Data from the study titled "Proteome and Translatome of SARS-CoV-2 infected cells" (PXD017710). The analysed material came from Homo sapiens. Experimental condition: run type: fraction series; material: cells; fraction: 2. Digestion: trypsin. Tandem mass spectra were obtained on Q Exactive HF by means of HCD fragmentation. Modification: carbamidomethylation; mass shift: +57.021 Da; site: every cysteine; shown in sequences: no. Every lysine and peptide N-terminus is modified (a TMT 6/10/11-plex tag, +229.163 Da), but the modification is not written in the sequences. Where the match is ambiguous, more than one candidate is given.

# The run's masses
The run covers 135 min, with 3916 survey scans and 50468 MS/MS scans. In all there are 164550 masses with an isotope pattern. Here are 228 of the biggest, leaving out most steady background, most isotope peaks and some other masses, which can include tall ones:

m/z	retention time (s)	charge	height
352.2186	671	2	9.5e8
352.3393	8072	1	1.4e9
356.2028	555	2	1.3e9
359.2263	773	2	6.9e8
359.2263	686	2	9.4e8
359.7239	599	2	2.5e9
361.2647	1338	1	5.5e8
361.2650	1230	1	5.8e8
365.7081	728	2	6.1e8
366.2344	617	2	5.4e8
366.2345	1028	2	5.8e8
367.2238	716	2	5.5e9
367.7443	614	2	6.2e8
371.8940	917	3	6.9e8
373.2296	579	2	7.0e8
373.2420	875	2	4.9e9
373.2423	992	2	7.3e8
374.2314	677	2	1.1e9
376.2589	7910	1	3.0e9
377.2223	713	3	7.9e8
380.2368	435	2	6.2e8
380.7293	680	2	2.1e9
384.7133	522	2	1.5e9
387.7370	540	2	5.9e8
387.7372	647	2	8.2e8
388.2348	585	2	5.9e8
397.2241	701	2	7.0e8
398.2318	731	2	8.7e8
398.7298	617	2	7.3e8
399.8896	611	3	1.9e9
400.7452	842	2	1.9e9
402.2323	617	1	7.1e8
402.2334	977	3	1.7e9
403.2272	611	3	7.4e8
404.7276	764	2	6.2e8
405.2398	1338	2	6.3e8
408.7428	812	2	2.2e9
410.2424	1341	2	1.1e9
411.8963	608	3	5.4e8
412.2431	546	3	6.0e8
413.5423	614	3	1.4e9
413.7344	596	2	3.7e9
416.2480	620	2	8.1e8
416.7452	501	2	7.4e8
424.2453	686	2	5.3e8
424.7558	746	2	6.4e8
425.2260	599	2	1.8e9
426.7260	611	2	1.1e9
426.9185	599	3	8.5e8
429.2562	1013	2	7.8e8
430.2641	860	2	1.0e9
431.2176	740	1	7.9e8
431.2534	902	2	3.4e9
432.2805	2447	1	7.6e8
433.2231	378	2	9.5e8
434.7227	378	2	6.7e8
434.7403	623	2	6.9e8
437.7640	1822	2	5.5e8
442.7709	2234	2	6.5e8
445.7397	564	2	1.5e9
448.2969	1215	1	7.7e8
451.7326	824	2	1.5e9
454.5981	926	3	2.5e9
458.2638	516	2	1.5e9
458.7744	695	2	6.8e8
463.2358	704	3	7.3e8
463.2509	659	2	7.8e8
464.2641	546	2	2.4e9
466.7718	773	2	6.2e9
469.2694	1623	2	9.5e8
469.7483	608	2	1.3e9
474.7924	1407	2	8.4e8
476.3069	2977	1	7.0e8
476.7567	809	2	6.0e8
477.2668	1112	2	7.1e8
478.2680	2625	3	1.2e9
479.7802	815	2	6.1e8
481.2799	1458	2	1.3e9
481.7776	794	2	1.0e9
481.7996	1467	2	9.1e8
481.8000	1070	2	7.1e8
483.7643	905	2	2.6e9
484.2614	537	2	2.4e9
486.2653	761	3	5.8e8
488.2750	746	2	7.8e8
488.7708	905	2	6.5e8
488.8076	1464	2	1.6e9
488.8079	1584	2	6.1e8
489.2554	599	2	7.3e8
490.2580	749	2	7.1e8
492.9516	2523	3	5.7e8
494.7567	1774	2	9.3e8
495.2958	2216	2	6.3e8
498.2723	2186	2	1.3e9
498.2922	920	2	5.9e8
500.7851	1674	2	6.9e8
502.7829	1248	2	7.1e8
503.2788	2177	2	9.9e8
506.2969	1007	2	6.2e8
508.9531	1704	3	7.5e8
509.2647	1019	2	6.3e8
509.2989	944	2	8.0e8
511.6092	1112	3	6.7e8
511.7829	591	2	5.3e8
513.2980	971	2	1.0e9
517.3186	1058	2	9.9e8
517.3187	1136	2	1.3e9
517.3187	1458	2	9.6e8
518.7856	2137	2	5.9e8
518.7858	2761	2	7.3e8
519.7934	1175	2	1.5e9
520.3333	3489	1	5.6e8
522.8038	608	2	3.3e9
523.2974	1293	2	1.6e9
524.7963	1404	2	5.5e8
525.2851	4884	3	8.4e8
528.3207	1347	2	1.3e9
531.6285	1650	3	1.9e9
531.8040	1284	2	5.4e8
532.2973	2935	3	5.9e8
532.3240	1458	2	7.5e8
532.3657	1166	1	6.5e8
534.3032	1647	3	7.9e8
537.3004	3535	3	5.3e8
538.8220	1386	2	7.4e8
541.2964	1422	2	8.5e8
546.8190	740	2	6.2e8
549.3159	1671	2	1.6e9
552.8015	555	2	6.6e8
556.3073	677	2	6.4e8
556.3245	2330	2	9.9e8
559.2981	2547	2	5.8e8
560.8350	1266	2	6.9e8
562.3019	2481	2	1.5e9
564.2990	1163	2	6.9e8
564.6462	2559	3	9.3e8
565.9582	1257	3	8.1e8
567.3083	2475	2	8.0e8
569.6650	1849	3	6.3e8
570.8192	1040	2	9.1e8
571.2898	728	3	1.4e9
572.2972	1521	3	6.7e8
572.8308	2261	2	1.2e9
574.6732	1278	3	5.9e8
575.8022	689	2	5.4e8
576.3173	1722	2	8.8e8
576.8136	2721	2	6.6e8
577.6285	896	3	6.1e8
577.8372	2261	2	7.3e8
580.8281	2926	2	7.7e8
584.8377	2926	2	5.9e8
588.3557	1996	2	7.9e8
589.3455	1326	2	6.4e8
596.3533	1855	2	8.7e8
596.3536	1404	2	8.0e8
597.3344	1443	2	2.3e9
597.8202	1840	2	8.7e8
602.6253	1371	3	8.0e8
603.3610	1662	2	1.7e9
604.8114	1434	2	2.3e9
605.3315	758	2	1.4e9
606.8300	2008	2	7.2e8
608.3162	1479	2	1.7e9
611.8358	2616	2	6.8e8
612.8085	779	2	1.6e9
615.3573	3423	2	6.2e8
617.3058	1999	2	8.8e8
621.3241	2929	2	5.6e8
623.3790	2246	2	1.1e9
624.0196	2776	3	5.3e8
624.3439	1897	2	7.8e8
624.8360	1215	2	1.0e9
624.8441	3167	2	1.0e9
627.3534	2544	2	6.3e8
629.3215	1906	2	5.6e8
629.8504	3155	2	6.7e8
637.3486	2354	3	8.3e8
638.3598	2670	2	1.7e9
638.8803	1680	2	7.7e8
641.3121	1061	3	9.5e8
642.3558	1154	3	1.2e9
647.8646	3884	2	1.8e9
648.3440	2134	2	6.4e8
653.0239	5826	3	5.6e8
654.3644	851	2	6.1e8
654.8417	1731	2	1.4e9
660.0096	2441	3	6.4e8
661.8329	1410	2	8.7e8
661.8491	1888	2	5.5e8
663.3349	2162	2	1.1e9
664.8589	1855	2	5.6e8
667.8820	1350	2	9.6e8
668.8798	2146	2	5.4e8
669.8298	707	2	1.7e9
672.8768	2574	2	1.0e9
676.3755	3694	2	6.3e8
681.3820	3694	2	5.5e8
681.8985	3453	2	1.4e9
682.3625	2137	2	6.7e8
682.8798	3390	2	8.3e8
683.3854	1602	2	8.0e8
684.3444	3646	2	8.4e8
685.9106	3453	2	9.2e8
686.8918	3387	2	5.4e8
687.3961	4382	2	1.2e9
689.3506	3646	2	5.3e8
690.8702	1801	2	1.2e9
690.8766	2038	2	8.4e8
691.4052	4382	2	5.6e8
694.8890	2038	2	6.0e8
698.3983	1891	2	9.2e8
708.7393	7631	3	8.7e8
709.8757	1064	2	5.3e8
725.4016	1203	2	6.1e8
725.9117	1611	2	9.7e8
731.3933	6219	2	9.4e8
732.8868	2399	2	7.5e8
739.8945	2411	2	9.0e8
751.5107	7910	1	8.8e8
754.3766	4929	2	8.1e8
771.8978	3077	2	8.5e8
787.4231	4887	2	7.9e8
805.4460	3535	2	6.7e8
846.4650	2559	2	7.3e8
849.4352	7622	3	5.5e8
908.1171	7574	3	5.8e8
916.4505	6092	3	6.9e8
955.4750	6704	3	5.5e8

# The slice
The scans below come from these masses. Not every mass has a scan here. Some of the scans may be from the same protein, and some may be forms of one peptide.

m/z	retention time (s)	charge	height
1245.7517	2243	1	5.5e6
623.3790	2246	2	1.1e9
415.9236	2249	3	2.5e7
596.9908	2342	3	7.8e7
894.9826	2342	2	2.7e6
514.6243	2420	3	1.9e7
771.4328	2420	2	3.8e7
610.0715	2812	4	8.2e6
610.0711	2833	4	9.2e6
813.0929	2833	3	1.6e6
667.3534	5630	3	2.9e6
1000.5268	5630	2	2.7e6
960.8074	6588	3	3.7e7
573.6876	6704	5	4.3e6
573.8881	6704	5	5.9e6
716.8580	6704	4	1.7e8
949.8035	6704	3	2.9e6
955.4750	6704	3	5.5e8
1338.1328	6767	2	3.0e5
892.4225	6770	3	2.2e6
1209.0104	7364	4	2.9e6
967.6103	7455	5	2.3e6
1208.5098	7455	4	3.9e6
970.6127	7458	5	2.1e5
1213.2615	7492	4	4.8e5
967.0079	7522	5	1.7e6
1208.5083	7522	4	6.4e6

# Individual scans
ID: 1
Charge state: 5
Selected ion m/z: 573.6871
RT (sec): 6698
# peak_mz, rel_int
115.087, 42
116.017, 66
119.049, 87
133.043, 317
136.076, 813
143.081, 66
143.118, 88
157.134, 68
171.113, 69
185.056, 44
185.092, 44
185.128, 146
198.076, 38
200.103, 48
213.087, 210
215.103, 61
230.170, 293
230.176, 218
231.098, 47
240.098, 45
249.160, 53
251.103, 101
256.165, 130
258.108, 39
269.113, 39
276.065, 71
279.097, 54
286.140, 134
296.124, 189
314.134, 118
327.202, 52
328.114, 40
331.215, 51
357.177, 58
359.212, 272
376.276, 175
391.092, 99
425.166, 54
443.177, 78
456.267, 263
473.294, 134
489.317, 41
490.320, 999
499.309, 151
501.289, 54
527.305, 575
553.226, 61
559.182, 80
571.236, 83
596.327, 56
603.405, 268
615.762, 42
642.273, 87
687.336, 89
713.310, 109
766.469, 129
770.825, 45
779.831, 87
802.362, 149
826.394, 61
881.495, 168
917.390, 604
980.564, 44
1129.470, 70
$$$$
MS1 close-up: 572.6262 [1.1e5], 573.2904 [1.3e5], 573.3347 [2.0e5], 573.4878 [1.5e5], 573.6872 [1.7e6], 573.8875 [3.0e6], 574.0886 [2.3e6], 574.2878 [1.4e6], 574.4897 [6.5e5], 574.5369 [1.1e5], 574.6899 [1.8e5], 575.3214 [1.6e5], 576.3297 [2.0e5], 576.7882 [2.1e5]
Peaks accounted for: 115.087 internal AA-CO | 133.043 C(cam) immonium | 136.076 Y immonium | 143.081 internal AA | 143.118 internal AV-CO | 157.134 internal AL-CO | 171.113 internal AV | 185.092 internal DP-CO | 185.128 internal AL | 200.103 internal QA | 213.087 internal DP | 215.103 internal VD | 230.170 whole tag | 231.098 internal TE | 240.098 internal EQ-H2O | 251.103 internal DY-CO | 256.165 internal AAL | 258.108 internal EQ | 276.065 internal CD | 279.097 internal DY | 286.140 internal AVD | 296.124 internal PDT-H2O | 314.134 internal PDT | 327.202 internal AALA | 328.114 internal DDP | 331.215 a1+ | 357.177 internal AAVD | 359.212 b1+ | 376.276 y1+ | 391.092 internal CDD | 443.177 internal PDTE | 456.267 b2+ | 473.294 y2-NH3+ | 490.320 y2+ | 499.309 a3+ | 527.305 b3+ | 559.182 internal PACDD | 571.236 internal PDTEQ | 603.405 y3+ | 642.273 internal PDTEQA | 687.336 b4+ | 766.469 y4+ | 802.362 b5+ | 881.495 y5+ | 917.390 b6+ | 980.564 y6+ | 1129.470 b8+
Peptide: EPACDDPDTEQAALAAVDYINK, confident
From: Alpha-2-HS-glycoprotein (AHSG, P12763, Bos taurus), a common contaminant

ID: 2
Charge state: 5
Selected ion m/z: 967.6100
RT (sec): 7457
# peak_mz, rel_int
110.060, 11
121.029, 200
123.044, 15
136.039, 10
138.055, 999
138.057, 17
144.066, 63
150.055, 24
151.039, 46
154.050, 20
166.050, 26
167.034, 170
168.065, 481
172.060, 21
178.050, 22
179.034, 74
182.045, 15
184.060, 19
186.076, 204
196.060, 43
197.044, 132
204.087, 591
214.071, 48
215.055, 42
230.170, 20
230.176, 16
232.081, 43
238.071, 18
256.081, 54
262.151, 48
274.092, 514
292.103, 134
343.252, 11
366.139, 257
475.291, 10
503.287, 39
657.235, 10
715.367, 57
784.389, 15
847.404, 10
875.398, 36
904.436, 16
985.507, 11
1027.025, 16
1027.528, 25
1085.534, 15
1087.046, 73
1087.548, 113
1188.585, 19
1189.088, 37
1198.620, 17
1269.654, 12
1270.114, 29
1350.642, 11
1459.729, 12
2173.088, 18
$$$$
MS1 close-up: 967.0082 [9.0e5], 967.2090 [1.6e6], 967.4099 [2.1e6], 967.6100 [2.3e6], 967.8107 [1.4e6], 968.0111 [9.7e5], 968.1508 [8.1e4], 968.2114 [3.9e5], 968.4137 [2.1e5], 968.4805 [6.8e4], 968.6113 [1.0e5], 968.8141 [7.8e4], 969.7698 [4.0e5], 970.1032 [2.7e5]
Peaks accounted for: 138.055 HexNAc fragment | 144.066 HexNAc fragment | 168.065 HexNAc-2H2O | 186.076 HexNAc-H2O | 204.087 HexNAc | 230.170 whole tag | 262.151 y2+ | 343.252 b1+ | 366.139 HexHexNAc | 475.291 a2+ | 503.287 b2+ | 715.367 b4+ | 847.404 a5+ | 875.398 b5+ | 985.507 Y0++ | 1085.534 b7+ | 1087.046 Y1++ | 1087.548 Y1++ M+1 | 1188.585 Y2++ | 1189.088 Y2++ M+1 | 1198.620 b8+ | 1269.654 b9+ | 1350.642 Y4++ | 2173.088 Y1+
Peptide: LCPDCPLLAPLNDSR plus an N-glycan near 2864 Da; its composition is open, probable
From: Alpha-2-HS-glycoprotein (AHSG, P12763, Bos taurus), a common contaminant

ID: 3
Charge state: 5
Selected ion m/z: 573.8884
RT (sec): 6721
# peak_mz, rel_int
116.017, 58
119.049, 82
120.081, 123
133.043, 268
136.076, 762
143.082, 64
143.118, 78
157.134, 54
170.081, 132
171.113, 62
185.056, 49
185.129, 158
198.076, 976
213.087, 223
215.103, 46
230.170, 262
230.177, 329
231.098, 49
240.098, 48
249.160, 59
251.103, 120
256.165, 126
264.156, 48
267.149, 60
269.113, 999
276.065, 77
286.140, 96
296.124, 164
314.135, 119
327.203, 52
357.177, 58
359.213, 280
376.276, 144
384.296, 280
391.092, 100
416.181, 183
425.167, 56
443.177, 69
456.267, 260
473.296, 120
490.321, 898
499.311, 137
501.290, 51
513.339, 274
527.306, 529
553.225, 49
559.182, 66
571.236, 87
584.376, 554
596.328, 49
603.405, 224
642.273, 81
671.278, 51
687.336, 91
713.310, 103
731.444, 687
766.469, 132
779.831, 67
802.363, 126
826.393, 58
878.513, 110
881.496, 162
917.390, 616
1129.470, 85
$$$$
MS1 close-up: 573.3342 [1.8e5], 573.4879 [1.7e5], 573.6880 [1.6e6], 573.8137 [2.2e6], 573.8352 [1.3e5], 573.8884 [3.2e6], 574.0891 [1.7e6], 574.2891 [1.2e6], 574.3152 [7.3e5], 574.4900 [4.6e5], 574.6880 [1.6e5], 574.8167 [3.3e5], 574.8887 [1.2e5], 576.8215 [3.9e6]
Peaks accounted for: 133.043 C(cam) immonium | 136.076 Y immonium | 230.170 whole tag | 256.165 internal AAL | 286.140 internal AVD | 296.124 internal PDT-H2O | 314.135 internal PDT | 327.203 internal AALA | 357.177 internal AAVD | 359.213 b1+ | 376.276 y1+ | 391.092 internal CDD | 443.177 internal PDTE | 456.267 b2+ | 473.296 y2-NH3+ | 490.321 y2+ | 499.311 a3+ | 527.306 b3+ | 559.182 internal PACDD | 571.236 internal PDTEQ | 603.405 y3+ | 642.273 internal PDTEQA | 687.336 b4+ | 766.469 y4+ | 802.363 b5+ | 881.496 y5+ | 917.390 b6+ | 1129.470 b8+
Peptide: EPACDDPDTEQAALAAVDYINK with an M+1 precursor, confident
From: Alpha-2-HS-glycoprotein (AHSG, P12763, Bos taurus), a common contaminant

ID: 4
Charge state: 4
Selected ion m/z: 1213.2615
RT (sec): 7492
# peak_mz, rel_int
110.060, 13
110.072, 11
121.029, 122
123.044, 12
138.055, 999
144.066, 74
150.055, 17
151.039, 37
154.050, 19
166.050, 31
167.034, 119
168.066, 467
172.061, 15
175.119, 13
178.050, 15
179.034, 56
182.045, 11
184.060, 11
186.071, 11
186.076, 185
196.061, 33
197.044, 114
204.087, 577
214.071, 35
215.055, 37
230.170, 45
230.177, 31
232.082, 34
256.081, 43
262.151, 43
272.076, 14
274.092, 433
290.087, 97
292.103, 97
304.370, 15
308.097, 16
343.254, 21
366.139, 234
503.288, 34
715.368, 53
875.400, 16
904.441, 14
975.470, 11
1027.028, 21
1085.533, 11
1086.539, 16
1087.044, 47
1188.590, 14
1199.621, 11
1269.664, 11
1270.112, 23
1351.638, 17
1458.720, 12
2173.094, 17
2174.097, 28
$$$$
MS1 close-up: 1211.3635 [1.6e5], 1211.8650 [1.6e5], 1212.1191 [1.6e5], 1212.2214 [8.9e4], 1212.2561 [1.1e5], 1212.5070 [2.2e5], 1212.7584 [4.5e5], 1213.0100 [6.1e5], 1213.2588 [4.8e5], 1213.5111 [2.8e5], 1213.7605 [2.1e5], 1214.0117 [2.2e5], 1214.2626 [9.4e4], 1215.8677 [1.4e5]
Peaks accounted for: 138.055 HexNAc fragment | 144.066 HexNAc fragment | 168.066 HexNAc-2H2O | 175.119 y1+ | 186.076 HexNAc-H2O | 204.087 HexNAc | 230.170 whole tag | 262.151 y2+ | 343.254 b1+ | 366.139 HexHexNAc | 503.288 b2+ | 715.368 b4+ | 875.400 b5+ | 1085.533 b7+ | 1087.044 Y1++ | 1188.590 Y2++ | 1269.664 b9+ | 2173.094 Y1+ | 2174.097 Y1+ M+1
Peptide: LCPDCPLLAPLNDSR with an N-glycan of about 2880 Da, composition not settled, probable
From: Alpha-2-HS-glycoprotein (AHSG, P12763, Bos taurus), a common contaminant

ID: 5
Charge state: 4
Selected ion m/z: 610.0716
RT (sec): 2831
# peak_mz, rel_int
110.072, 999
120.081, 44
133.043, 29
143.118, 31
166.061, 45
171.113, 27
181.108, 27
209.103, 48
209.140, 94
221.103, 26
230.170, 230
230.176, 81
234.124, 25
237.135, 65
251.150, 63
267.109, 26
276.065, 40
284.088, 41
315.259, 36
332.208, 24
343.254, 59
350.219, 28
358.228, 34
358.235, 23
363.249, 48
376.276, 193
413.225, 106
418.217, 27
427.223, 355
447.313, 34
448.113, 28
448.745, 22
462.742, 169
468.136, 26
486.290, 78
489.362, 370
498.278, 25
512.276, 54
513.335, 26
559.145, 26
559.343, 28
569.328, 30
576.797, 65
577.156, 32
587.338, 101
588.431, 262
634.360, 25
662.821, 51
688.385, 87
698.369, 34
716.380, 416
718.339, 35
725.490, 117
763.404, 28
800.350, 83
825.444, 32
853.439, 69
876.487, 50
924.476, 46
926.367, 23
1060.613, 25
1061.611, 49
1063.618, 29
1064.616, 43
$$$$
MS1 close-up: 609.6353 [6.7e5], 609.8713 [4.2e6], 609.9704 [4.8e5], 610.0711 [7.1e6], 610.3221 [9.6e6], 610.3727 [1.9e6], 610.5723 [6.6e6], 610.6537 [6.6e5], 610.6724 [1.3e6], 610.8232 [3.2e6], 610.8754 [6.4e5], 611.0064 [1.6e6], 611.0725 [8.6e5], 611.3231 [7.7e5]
Peaks accounted for: 110.072 H immonium | 133.043 C(cam) immonium | 143.118 internal AV-CO | 171.113 internal AV | 181.108 internal HA-CO | 209.103 internal HA | 209.140 internal HV-CO | 230.170 whole tag | 237.135 internal HV | 251.150 internal IH | 267.109 internal Q[+0.9840]H | 276.065 internal DC | 350.219 internal IHV | 358.228 b1+ | 363.249 y4++ | 376.276 y1+ | 418.217 b5-H2O++ | 427.223 b5++ | 448.113 internal GDCD | 462.742 b6++ | 486.290 b2+ | 489.362 y2+ | 512.276 b7++ | 559.343 a3+ | 569.328 b3-H2O+ | 576.797 b8++ | 587.338 b3+ | 588.431 y3+ | 662.821 b10++ | 688.385 a4+ | 698.369 b4-H2O+ | 716.380 b4+ | 725.490 y4+ | 800.350 b12++ | 825.444 a5+ | 853.439 b5+ | 924.476 b6+
Peptide: QQTQ[+0.9840]HAVEGDCDIHVLK, confident
From: Alpha-2-HS-glycoprotein (AHSG, P12763, Bos taurus), a common contaminant

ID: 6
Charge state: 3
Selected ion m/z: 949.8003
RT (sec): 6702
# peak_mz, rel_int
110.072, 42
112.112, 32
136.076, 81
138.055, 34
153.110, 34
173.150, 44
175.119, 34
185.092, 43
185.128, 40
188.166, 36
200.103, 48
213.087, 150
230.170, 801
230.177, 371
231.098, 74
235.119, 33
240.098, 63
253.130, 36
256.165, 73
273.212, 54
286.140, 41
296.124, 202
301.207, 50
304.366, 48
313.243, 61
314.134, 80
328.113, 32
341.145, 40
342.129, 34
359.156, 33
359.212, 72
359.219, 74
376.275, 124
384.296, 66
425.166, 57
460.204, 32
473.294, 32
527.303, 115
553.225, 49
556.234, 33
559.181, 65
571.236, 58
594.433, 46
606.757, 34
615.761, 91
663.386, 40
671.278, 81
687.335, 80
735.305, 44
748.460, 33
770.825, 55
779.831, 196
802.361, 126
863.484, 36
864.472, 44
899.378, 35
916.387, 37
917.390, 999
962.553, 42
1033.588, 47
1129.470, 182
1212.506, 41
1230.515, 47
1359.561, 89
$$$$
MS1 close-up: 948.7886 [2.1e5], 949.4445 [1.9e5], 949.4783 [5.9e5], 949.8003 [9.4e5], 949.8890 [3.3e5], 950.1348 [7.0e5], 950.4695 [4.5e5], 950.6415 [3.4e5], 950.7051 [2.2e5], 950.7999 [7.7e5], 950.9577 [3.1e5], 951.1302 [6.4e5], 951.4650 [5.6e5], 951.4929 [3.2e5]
Relative to scan 1, this peptide measures about 17.02 Da lighter. The peaks in common include scan 1's b1+, b3+, b4+, b5+, b6+, b8+ and y1+. Moved by the same mass: that scan's y2+ to 473.294, y5+ to 864.472.
Peaks accounted for: 136.076 Y immonium | 230.170 whole tag | 256.165 internal AAL | 286.140 internal AVD | 296.124 internal PDT-H2O | 314.134 internal PDT | 328.113 internal DDP | 341.145 internal TEQ-H2O | 359.156 internal TEQ | 359.212 b1+ | 376.275 y1+ | 473.294 y2+ | 527.303 b3+ | 559.181 internal PACDD | 571.236 internal PDTEQ | 687.335 b4+ | 802.361 b5+ | 864.472 y5+ | 899.378 b6-H2O+ | 917.390 b6+ | 1129.470 b8+ | 1212.506 b9-H2O+ | 1230.515 b9+ | 1359.561 b10+
Peptide: EPACDDPDTEQAALAAVDYIN[-17.0265]K, possible
From: Alpha-2-HS-glycoprotein (AHSG, P12763, Bos taurus), a common contaminant, if the peptide is right

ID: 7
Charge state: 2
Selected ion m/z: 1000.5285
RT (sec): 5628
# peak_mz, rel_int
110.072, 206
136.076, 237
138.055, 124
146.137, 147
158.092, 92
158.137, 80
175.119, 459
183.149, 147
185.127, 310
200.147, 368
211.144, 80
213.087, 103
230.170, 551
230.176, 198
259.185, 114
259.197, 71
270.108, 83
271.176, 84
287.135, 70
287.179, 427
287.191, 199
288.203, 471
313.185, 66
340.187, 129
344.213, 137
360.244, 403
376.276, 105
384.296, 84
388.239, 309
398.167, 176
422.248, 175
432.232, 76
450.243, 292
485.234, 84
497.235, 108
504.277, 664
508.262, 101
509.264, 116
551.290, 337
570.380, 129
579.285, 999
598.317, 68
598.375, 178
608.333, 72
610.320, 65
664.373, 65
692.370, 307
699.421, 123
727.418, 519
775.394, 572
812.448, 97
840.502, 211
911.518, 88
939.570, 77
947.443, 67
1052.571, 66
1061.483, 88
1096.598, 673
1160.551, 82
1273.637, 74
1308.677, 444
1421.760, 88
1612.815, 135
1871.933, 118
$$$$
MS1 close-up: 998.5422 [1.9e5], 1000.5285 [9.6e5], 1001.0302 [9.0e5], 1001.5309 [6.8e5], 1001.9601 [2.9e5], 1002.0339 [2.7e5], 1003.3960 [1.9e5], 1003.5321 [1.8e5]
Peaks accounted for: 158.092 y1-NH3+ | 175.119 y1+ | 230.170 whole tag | 259.197 a1+ | 271.176 y2-NH3+ | 287.191 b1+ | 288.203 y2+ | 340.187 internal PLE | 360.244 a2+ | 388.239 b2+ | 504.277 y4+ | 570.380 a4+ | 598.375 b4+ | 699.421 a5+ | 727.418 b5+ | 775.394 y7+ | 840.502 b6+ | 939.570 b7+ | 947.443 y9+ | 1061.483 y10+ | 1160.551 y11+ | 1273.637 y12+ | 1612.815 y15+
Peptide: GTPLELVNGDGVDSEIR, confident
From: Phosphatidylinositol 4-kinase beta (PI4KB, Q9UBF8)

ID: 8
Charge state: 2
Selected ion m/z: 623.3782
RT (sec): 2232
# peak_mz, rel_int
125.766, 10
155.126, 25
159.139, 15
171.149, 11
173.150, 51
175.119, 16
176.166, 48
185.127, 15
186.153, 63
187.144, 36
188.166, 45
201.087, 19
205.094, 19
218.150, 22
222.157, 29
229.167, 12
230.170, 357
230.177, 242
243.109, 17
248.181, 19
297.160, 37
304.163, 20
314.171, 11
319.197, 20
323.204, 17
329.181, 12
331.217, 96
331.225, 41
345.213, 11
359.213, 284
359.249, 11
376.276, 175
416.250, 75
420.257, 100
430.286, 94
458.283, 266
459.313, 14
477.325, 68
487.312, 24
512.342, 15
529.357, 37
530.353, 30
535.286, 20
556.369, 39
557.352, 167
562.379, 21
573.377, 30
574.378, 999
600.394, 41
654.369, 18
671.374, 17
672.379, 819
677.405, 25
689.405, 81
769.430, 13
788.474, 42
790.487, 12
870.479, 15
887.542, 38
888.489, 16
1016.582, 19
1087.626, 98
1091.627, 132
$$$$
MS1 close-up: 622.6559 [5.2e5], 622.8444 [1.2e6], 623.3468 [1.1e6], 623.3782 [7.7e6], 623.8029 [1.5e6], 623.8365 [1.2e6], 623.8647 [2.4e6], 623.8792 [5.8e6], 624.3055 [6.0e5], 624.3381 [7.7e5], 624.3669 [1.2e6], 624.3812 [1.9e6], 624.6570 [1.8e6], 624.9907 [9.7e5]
Peaks accounted for: 230.170 whole tag | 314.171 internal VVD | 331.217 a1+ | 359.213 b1+ | 359.249 y1-NH3+ | 376.276 y1+ | 430.286 a2+ | 458.283 b2+ | 459.313 y2-H2O+ | 477.325 y2+ | 529.357 a3+ | 556.369 y3-H2O+ | 557.352 b3+ | 574.378 y3+ | 654.369 b4-H2O+ | 672.379 b4+ | 689.405 y4+ | 769.430 b5+ | 788.474 y5+ | 870.479 b6+ | 887.542 y6+
Peptide: EVVDPTK, confident
From: Alpha-2-HS-glycoprotein (AHSG, P12763, Bos taurus), a common contaminant

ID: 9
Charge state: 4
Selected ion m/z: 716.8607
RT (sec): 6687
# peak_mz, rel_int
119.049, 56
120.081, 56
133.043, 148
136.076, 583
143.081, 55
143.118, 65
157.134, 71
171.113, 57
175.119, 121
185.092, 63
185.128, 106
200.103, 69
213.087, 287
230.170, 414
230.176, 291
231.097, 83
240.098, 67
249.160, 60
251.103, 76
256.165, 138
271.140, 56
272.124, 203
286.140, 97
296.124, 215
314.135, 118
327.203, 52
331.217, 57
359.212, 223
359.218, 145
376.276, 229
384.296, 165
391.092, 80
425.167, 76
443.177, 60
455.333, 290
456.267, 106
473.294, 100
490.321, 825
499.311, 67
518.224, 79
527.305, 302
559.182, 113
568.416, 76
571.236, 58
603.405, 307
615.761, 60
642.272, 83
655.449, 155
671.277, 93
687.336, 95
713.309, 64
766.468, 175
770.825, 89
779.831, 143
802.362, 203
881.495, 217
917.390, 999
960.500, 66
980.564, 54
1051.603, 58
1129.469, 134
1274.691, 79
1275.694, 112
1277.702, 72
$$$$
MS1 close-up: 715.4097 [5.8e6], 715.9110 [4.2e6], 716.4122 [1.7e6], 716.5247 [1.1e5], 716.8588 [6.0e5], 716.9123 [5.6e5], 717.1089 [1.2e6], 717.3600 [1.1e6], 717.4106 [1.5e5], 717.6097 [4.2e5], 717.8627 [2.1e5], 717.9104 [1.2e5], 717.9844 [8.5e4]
The same neutral mass as scan 1, at another charge and at about the same time. The peaks in common include that scan's b6+, b8+, y1+, y2+, y3+, y4+, y5+ and y6+.
Peaks accounted for: 133.043 C(cam) immonium | 136.076 Y immonium | 143.081 internal AA | 143.118 internal AV-CO | 157.134 internal AL-CO | 171.113 internal AV | 185.092 internal DP-CO | 185.128 internal AL | 200.103 internal QA | 213.087 internal DP | 230.170 whole tag | 231.097 internal TE | 256.165 internal AAL | 271.140 internal QAA | 286.140 internal AVD | 296.124 internal PDT-H2O | 314.135 internal PDT | 327.203 internal AALA | 331.217 a1+ | 359.212 b1+ | 376.276 y1+ | 391.092 internal CDD | 443.177 internal PDTE | 456.267 b2+ | 473.294 y2-NH3+ | 490.321 y2+ | 499.311 a3+ | 527.305 b3+ | 559.182 internal PACDD | 571.236 internal PDTEQ | 603.405 y3+ | 642.272 internal PDTEQA | 687.336 b4+ | 766.468 y4+ | 802.362 b5+ | 881.495 y5+ | 917.390 b6+ | 980.564 y6+ | 1051.603 y7+ | 1129.469 b8+
Peptide: EPACDDPDTEQAALAAVDYINK, probable
From: Alpha-2-HS-glycoprotein (AHSG, P12763, Bos taurus), a common contaminant

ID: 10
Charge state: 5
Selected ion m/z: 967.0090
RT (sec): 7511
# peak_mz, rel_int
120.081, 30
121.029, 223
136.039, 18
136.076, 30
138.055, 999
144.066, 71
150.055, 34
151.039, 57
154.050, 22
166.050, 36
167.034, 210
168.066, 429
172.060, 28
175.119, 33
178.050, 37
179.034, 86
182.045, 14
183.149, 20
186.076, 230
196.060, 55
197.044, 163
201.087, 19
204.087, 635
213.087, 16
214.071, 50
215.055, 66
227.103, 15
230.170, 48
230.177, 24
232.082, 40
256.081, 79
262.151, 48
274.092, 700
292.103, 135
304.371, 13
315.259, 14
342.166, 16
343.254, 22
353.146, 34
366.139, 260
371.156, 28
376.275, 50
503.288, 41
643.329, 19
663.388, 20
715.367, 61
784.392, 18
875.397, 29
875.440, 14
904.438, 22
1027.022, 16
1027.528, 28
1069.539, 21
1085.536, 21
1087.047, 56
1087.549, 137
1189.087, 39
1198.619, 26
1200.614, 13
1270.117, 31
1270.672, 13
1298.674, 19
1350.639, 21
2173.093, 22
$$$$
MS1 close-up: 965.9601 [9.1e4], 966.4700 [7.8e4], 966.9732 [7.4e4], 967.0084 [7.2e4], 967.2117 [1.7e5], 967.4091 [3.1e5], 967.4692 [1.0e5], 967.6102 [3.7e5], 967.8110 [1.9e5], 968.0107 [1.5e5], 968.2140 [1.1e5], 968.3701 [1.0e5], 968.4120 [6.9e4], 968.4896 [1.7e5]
Peaks accounted for: 138.055 HexNAc fragment | 144.066 HexNAc fragment | 168.066 HexNAc-2H2O | 175.119 y1+ | 186.076 HexNAc-H2O | 204.087 HexNAc | 213.087 internal PD | 230.170 whole tag | 262.151 y2+ | 274.092 NeuAc-H2O | 292.103 NeuAc | 315.259 a1+ | 343.254 b1+ | 366.139 HexHexNAc | 503.288 b2+ | 715.367 b4+ | 875.397 b5+ | 1085.536 b7+ | 1087.047 Y1++ | 1087.549 Y1++ M+1 | 1198.619 b8+ | 1350.639 Y4++ | 2173.093 Y1+
Peptide: LCPDCPLLAPLN[+2861.0001]DSR, probable
From: Alpha-2-HS-glycoprotein (AHSG, P12763, Bos taurus), a common contaminant

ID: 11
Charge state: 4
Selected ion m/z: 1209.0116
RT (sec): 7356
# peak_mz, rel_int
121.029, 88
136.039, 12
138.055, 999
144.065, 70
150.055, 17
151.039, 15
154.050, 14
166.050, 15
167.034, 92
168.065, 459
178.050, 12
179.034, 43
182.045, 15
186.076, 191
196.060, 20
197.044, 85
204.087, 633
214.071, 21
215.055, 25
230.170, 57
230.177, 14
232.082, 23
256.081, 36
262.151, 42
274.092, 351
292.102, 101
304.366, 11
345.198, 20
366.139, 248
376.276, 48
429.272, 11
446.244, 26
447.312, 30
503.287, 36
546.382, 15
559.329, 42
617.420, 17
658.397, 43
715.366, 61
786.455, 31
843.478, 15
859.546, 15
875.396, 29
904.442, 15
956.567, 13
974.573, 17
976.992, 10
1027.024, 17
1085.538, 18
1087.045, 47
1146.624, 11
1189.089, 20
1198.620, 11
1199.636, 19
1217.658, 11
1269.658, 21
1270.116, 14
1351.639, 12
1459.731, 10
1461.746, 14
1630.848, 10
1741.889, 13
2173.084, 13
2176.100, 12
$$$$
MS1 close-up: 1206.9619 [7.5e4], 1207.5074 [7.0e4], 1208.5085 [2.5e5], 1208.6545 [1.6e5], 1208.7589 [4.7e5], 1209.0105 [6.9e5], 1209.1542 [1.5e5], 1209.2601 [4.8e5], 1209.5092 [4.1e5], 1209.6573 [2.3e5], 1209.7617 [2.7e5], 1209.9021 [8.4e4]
Peaks accounted for: nothing assigned
Peptide: not identified

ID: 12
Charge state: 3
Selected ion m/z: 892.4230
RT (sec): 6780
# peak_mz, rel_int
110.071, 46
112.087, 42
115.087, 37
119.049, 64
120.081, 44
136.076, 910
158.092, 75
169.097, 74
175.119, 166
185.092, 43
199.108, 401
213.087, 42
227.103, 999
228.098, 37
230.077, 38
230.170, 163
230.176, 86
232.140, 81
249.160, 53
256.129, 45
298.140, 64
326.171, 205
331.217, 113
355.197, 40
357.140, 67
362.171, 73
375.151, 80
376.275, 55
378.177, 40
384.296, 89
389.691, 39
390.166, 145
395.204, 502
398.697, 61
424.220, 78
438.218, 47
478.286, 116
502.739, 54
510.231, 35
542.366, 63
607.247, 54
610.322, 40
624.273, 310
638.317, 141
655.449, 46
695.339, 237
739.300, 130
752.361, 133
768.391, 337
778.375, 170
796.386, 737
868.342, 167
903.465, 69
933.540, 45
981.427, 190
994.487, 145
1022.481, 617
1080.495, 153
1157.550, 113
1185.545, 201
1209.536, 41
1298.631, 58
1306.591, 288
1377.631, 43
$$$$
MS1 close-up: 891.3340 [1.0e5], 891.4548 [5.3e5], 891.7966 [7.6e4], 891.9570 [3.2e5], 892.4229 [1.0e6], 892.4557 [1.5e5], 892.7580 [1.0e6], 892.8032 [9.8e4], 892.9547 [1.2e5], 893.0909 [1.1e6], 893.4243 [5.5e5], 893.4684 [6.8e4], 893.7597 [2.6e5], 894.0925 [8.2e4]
Peaks accounted for: 112.087 R-NH3 immonium | 120.081 F immonium | 136.076 Y immonium | 158.092 y1-NH3+ | 169.097 internal AP | 175.119 y1+ | 199.108 internal TP | 227.103 internal PE | 230.077 internal DN | 230.170 whole tag | 232.140 y2+ | 256.129 internal GTP | 298.140 internal APE | 326.171 internal PEV | 331.217 b1+ | 378.177 y3-NH3+ | 390.166 internal PEY | 395.204 y3+ | 478.286 b2+ | 510.231 y4+ | 607.247 y5-NH3+ | 610.322 a3+ | 624.273 y5+ | 638.317 b3+ | 695.339 b4+ | 739.300 y6+ | 768.391 a5+ | 778.375 b5-H2O+ | 796.386 b5+ | 868.342 y7+ | 981.427 y8+ | 994.487 a7+ | 1022.481 b7+ | 1080.495 y9+ | 1157.550 a8+ | 1185.545 b8+ | 1209.536 y10+ | 1298.631 b9+ | 1306.591 y11+ | 1377.631 y12+
Peptide: TFCGTPEYLAPEVLEDNDYGR, confident
From: RAC-alpha serine/threonine-protein kinase (AKT1, P31749) (or a close relative)

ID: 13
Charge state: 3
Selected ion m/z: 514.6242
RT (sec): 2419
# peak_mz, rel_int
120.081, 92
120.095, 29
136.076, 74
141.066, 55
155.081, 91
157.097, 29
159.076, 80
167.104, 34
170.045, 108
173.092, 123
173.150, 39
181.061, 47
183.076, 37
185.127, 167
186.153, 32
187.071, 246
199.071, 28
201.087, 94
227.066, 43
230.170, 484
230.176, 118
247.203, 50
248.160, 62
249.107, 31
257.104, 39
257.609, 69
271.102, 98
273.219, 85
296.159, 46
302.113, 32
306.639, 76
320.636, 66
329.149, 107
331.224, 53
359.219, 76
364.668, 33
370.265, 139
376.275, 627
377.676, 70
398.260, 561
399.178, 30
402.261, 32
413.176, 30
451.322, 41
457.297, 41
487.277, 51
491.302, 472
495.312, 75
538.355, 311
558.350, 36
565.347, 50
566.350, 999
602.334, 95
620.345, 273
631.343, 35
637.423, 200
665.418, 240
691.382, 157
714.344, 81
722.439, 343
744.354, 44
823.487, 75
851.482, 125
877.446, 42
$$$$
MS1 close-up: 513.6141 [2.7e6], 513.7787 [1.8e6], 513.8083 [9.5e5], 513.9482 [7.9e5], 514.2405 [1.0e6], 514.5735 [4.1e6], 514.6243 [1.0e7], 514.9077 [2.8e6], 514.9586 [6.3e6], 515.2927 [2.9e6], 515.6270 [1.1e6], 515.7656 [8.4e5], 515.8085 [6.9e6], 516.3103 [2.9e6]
Peaks accounted for: 157.097 internal VG | 159.076 internal GE-CO | 173.092 internal EA-CO | 183.076 internal EA-H2O | 187.071 internal GE | 201.087 internal EA | 230.170 whole tag | 370.265 a2+ | 376.275 y1+ | 398.260 b2+ | 491.302 y2+ | 495.312 b3+ | 538.355 a4+ | 566.350 b4+ | 602.334 y3-H2O+ | 620.345 y3+ | 637.423 a5+ | 665.418 b5+ | 691.382 y4+ | 722.439 b6+ | 823.487 a7+ | 851.482 b7+ | 877.446 y6+
Peptide: PAPAVGEAEDK, confident
From: Y-box-binding protein 3 (YBX3, P16989)

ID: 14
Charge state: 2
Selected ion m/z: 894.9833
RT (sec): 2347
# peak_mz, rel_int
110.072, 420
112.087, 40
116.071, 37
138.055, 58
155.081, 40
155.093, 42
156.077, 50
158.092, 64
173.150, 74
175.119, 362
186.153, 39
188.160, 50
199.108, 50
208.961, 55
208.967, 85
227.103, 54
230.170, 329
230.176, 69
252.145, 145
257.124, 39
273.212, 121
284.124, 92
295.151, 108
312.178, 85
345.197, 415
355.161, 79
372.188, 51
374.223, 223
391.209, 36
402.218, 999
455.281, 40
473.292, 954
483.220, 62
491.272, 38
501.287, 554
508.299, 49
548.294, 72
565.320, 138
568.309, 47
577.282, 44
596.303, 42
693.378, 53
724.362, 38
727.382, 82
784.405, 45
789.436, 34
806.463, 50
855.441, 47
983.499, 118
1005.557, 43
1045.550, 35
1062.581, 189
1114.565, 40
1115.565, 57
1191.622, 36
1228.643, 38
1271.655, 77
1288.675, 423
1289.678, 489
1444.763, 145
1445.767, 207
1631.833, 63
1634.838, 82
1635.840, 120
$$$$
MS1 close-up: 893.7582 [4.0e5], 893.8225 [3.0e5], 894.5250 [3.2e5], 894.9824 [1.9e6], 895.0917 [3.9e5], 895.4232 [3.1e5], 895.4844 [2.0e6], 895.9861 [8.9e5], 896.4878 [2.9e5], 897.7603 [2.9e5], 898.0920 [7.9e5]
Peaks accounted for: 110.072 H immonium | 112.087 R-NH3 immonium | 155.081 internal GP | 158.092 y1-NH3+ | 175.119 y1+ | 199.108 internal PE-CO | 227.103 internal PE | 230.170 whole tag | 257.124 internal GAQ | 284.124 internal PEG | 295.151 y2-NH3+ | 312.178 y2+ | 345.197 b1+ | 355.161 internal PEGA | 374.223 a2+ | 391.209 internal GPVH | 402.218 b2+ | 473.292 a3+ | 483.220 internal PEGAQ | 491.272 y4-NH3+ | 501.287 b3+ | 508.299 y4+ | 548.294 y5-NH3+ | 565.320 y5+ | 596.303 internal PEGAQL | 693.378 y6+ | 727.382 b5+ | 784.405 b6+ | 789.436 y7-NH3+ | 806.463 y7+ | 855.441 b7+ | 983.499 b8+ | 1005.557 y9+ | 1045.550 y10-NH3+ | 1062.581 y10+ | 1191.622 y11+ | 1271.655 y12-NH3+ | 1288.675 y12+ | 1289.678 y12+ M+1 | 1444.763 y14+ | 1445.767 y14+ M+1
Peptide: DGVPEGAQLQGPVHR, confident
From: Y-box-binding protein 3 (YBX3, P16989)

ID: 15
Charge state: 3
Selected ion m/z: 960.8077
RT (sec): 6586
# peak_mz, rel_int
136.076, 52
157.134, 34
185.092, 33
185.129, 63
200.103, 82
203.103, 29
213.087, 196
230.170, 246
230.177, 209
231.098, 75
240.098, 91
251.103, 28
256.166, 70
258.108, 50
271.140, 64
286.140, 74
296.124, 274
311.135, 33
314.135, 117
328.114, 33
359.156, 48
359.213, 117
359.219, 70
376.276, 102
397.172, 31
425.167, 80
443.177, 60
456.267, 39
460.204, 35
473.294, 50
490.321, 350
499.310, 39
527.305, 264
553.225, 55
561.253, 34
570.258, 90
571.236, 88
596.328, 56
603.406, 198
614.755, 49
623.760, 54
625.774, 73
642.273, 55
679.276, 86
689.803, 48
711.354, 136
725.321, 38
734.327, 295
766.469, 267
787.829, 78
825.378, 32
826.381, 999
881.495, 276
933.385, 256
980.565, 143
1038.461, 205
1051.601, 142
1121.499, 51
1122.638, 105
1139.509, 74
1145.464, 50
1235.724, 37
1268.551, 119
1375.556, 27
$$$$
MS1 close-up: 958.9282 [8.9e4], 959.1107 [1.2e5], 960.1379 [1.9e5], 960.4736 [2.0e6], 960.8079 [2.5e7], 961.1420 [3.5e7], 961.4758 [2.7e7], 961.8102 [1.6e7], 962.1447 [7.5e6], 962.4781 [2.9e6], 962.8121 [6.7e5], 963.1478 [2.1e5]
Peaks accounted for: nothing assigned
Peptide: unidentified

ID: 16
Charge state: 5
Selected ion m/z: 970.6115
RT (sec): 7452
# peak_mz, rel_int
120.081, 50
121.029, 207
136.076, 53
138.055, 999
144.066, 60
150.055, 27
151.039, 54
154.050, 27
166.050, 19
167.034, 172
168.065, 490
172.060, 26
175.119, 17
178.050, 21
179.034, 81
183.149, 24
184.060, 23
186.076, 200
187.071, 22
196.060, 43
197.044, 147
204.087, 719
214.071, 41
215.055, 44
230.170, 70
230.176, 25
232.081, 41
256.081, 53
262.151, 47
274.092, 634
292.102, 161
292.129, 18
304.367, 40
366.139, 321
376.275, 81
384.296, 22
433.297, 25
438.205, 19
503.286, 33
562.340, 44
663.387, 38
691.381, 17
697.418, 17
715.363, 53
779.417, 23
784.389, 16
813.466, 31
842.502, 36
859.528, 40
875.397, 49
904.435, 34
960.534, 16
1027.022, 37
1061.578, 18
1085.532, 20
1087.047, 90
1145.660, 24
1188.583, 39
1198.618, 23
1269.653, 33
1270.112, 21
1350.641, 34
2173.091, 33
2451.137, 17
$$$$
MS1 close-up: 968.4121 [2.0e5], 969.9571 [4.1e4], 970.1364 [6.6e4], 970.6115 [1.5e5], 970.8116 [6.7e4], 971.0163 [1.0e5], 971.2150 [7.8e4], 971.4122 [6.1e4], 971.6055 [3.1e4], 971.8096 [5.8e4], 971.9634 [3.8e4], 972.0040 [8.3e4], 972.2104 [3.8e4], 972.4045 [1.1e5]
Peaks accounted for: 138.055 HexNAc fragment | 144.066 HexNAc fragment | 168.065 HexNAc-2H2O | 175.119 y1+ | 186.076 HexNAc-H2O | 204.087 HexNAc | 230.170 whole tag | 262.151 y2+ | 274.092 NeuAc-H2O | 292.102 NeuAc | 366.139 HexHexNAc | 503.286 b2+ | 715.363 b4+ | 875.397 b5+ | 1085.532 b7+ | 1087.047 Y1++ | 1188.583 Y2++ | 1198.618 b8+ | 1269.653 b9+ | 1350.641 Y4++ | 2173.091 Y1+
Peptide: LCPDCPLLAPLNDSR, glycosylated (about 2879 Da of glycan, composition uncertain), probable
From: Alpha-2-HS-glycoprotein (AHSG, P12763, Bos taurus), a common contaminant

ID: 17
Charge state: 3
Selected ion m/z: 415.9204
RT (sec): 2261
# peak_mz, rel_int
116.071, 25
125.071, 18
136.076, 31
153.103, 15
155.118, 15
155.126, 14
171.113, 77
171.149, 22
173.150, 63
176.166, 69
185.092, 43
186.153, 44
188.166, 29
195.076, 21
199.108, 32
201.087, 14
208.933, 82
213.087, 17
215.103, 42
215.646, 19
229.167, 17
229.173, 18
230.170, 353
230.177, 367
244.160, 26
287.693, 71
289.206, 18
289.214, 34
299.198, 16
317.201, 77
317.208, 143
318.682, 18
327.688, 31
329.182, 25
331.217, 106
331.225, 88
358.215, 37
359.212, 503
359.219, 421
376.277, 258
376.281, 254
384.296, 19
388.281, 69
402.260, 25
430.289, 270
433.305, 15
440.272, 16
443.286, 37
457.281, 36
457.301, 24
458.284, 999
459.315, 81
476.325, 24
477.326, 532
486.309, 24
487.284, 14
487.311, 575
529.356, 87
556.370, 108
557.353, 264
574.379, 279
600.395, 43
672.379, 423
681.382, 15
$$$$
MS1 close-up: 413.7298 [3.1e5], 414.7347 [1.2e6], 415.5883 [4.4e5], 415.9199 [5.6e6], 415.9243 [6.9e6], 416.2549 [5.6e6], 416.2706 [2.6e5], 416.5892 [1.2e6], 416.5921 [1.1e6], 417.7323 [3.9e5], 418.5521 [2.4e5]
Same neutral mass as scan 8, in a different charge state and at about the same time. Recurring here: scan 8's b1+, b2+, b3+, b4+, y1+, y2+ and y3+.
Peaks accounted for: 171.113 internal PT-CO | 185.092 internal DP-CO | 199.108 internal PT | 213.087 internal DP | 215.103 internal VD | 230.170 whole tag | 287.693 y3++ | 331.217 a1+ | 359.212 b1+ | 376.277 y1+ | 430.289 a2+ | 440.272 b2-H2O+ | 458.284 b2+ | 459.315 y2-H2O+ | 477.326 y2+ | 529.356 a3+ | 556.370 y3-H2O+ | 557.353 b3+ | 574.379 y3+ | 672.379 b4+
Peptide: EVVDPTK, confident
From: Alpha-2-HS-glycoprotein (AHSG, P12763, Bos taurus), a common contaminant

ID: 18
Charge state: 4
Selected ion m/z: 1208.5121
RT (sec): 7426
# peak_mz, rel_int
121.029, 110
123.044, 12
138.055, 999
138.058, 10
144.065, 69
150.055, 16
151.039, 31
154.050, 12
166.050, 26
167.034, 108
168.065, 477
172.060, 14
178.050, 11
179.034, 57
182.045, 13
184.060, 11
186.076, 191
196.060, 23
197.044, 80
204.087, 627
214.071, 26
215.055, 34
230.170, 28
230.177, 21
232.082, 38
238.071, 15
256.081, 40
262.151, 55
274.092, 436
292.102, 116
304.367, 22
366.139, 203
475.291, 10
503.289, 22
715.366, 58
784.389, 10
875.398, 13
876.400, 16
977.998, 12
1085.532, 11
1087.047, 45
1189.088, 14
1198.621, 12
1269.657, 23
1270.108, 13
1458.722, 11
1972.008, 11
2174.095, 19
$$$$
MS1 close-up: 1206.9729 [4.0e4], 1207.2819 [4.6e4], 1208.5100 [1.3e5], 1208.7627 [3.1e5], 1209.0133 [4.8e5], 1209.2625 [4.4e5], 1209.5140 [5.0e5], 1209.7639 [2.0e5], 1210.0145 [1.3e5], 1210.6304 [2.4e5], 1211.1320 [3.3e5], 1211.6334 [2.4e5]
Peaks accounted for: nothing assigned
Peptide: unassigned

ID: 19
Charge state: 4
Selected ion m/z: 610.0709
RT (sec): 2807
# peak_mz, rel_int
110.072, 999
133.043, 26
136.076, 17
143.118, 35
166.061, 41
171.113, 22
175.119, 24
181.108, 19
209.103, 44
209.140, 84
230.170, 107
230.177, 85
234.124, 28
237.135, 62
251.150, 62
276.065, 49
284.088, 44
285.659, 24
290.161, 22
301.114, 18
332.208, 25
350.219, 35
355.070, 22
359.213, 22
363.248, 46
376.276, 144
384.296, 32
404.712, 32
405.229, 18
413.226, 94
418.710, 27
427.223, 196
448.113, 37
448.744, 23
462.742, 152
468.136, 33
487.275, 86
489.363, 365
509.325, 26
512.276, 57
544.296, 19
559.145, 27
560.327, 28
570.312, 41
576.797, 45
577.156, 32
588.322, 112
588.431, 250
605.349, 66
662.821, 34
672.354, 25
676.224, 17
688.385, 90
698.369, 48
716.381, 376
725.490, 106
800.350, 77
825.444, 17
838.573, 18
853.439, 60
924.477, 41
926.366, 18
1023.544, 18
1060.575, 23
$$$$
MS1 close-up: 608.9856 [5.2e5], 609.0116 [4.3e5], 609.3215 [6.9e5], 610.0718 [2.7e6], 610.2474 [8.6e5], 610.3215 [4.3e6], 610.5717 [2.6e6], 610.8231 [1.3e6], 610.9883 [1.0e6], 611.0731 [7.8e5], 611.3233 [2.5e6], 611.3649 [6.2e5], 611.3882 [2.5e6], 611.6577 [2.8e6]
Same precursor as scan 5 and at about the same time. A modification may sit on another residue here, which would move the fragments between the two sites. Recurring here: scan 5's b8++, b10++, b12++, y1+, y2+, y3+, y4+ and y4++.
Peaks accounted for: 110.072 H immonium | 133.043 C(cam) immonium | 143.118 internal AV-CO | 171.113 internal AV | 181.108 internal HA-CO | 209.103 internal HA | 209.140 internal HV-CO | 230.170 whole tag | 237.135 internal HV | 251.150 internal IH | 276.065 internal DC | 350.219 internal IHV | 359.213 b1+ | 363.248 y4++ | 376.276 y1+ | 418.710 b5-NH3++ | 427.223 b5++ | 448.113 internal GDCD | 462.742 b6++ | 487.275 b2+ | 489.363 y2+ | 512.276 b7++ | 560.327 a3+ | 570.312 b3-H2O+ | 576.797 b8++ | 588.322 b3+ | 588.431 y3+ | 662.821 b10++ | 688.385 a4+ | 698.369 b4-H2O+ | 716.381 b4+ | 725.490 y4+ | 800.350 b12++ | 825.444 a5+ | 838.573 y5+ | 853.439 b5+ | 924.477 b6+ | 1023.544 b7+
Peptide: Q[+0.9840]QTQHAVEGDCDIHVLK, confident
From: Alpha-2-HS-glycoprotein (AHSG, P12763, Bos taurus), a common contaminant

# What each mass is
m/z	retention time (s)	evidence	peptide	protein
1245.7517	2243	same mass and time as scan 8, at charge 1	EVVDPTK	AHSG of Bos taurus, a contaminant
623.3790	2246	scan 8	EVVDPTK	AHSG of Bos taurus, a contaminant
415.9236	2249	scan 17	EVVDPTK	AHSG of Bos taurus, a contaminant
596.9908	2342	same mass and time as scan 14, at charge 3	DGVPEGAQLQGPVHR	YBX3
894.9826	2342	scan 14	DGVPEGAQLQGPVHR	YBX3
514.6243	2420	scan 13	PAPAVGEAEDK	YBX3
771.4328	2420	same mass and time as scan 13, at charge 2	PAPAVGEAEDK	YBX3
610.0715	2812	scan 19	Q[+0.9840]QTQHAVEGDCDIHVLK	AHSG of Bos taurus, a contaminant
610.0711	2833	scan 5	QQTQ[+0.9840]HAVEGDCDIHVLK	AHSG of Bos taurus, a contaminant
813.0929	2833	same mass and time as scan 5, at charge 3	QQTQ[+0.9840]HAVEGDCDIHVLK	AHSG of Bos taurus, a contaminant
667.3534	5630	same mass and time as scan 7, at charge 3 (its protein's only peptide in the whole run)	GTPLELVNGDGVDSEIR	PI4KB (rests on one peptide)
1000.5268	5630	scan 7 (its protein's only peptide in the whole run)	GTPLELVNGDGVDSEIR	PI4KB (rests on one peptide)
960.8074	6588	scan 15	no label	-
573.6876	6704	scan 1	EPACDDPDTEQAALAAVDYINK	AHSG of Bos taurus, a contaminant
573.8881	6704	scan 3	EPACDDPDTEQAALAAVDYINK with an M+1 precursor	AHSG of Bos taurus, a contaminant
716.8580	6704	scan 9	EPACDDPDTEQAALAAVDYINK	AHSG of Bos taurus, a contaminant
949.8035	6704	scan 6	EPACDDPDTEQAALAAVDYIN[-17.0265]K (uncertain)	AHSG of Bos taurus, a contaminant, if the peptide is right
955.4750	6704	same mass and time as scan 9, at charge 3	EPACDDPDTEQAALAAVDYINK	AHSG of Bos taurus, a contaminant
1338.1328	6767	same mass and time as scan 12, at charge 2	TFCGTPEYLAPEVLEDNDYGR	AKT1 (or a close relative)
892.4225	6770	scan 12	TFCGTPEYLAPEVLEDNDYGR	AKT1 (or a close relative)
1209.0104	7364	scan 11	no label	-
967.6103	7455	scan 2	LCPDCPLLAPLNDSR plus an N-glycan near 2864 Da; its composition is open	AHSG of Bos taurus, a contaminant
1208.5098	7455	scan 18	no label	-
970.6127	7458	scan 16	LCPDCPLLAPLNDSR with an N-glycan of about 2879 Da, composition not settled	AHSG of Bos taurus, a contaminant
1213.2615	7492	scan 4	LCPDCPLLAPLNDSR with an N-glycan of about 2880 Da, composition not settled	AHSG of Bos taurus, a contaminant
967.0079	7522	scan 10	LCPDCPLLAPLN[+2861.0001]DSR	AHSG of Bos taurus, a contaminant
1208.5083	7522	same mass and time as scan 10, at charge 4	LCPDCPLLAPLN[+2861.0001]DSR	AHSG of Bos taurus, a contaminant

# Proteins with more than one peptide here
- Scans 1, 2, 3, 4, 5, 8, 9, 10, 16, 17 and 19: 4 peptides of Alpha-2-HS-glycoprotein (AHSG, P12763, Bos taurus), a common contaminant. These scans cover residues 29-50, 104-120, 145-159 and 212-218 of its 359 residues. Scan 6 may belong here too.
- Scans 13 and 14: 2 peptides of Y-box-binding protein 3 (YBX3, P16989). These scans cover residues 269-283 and 301-311 of its 372 residues.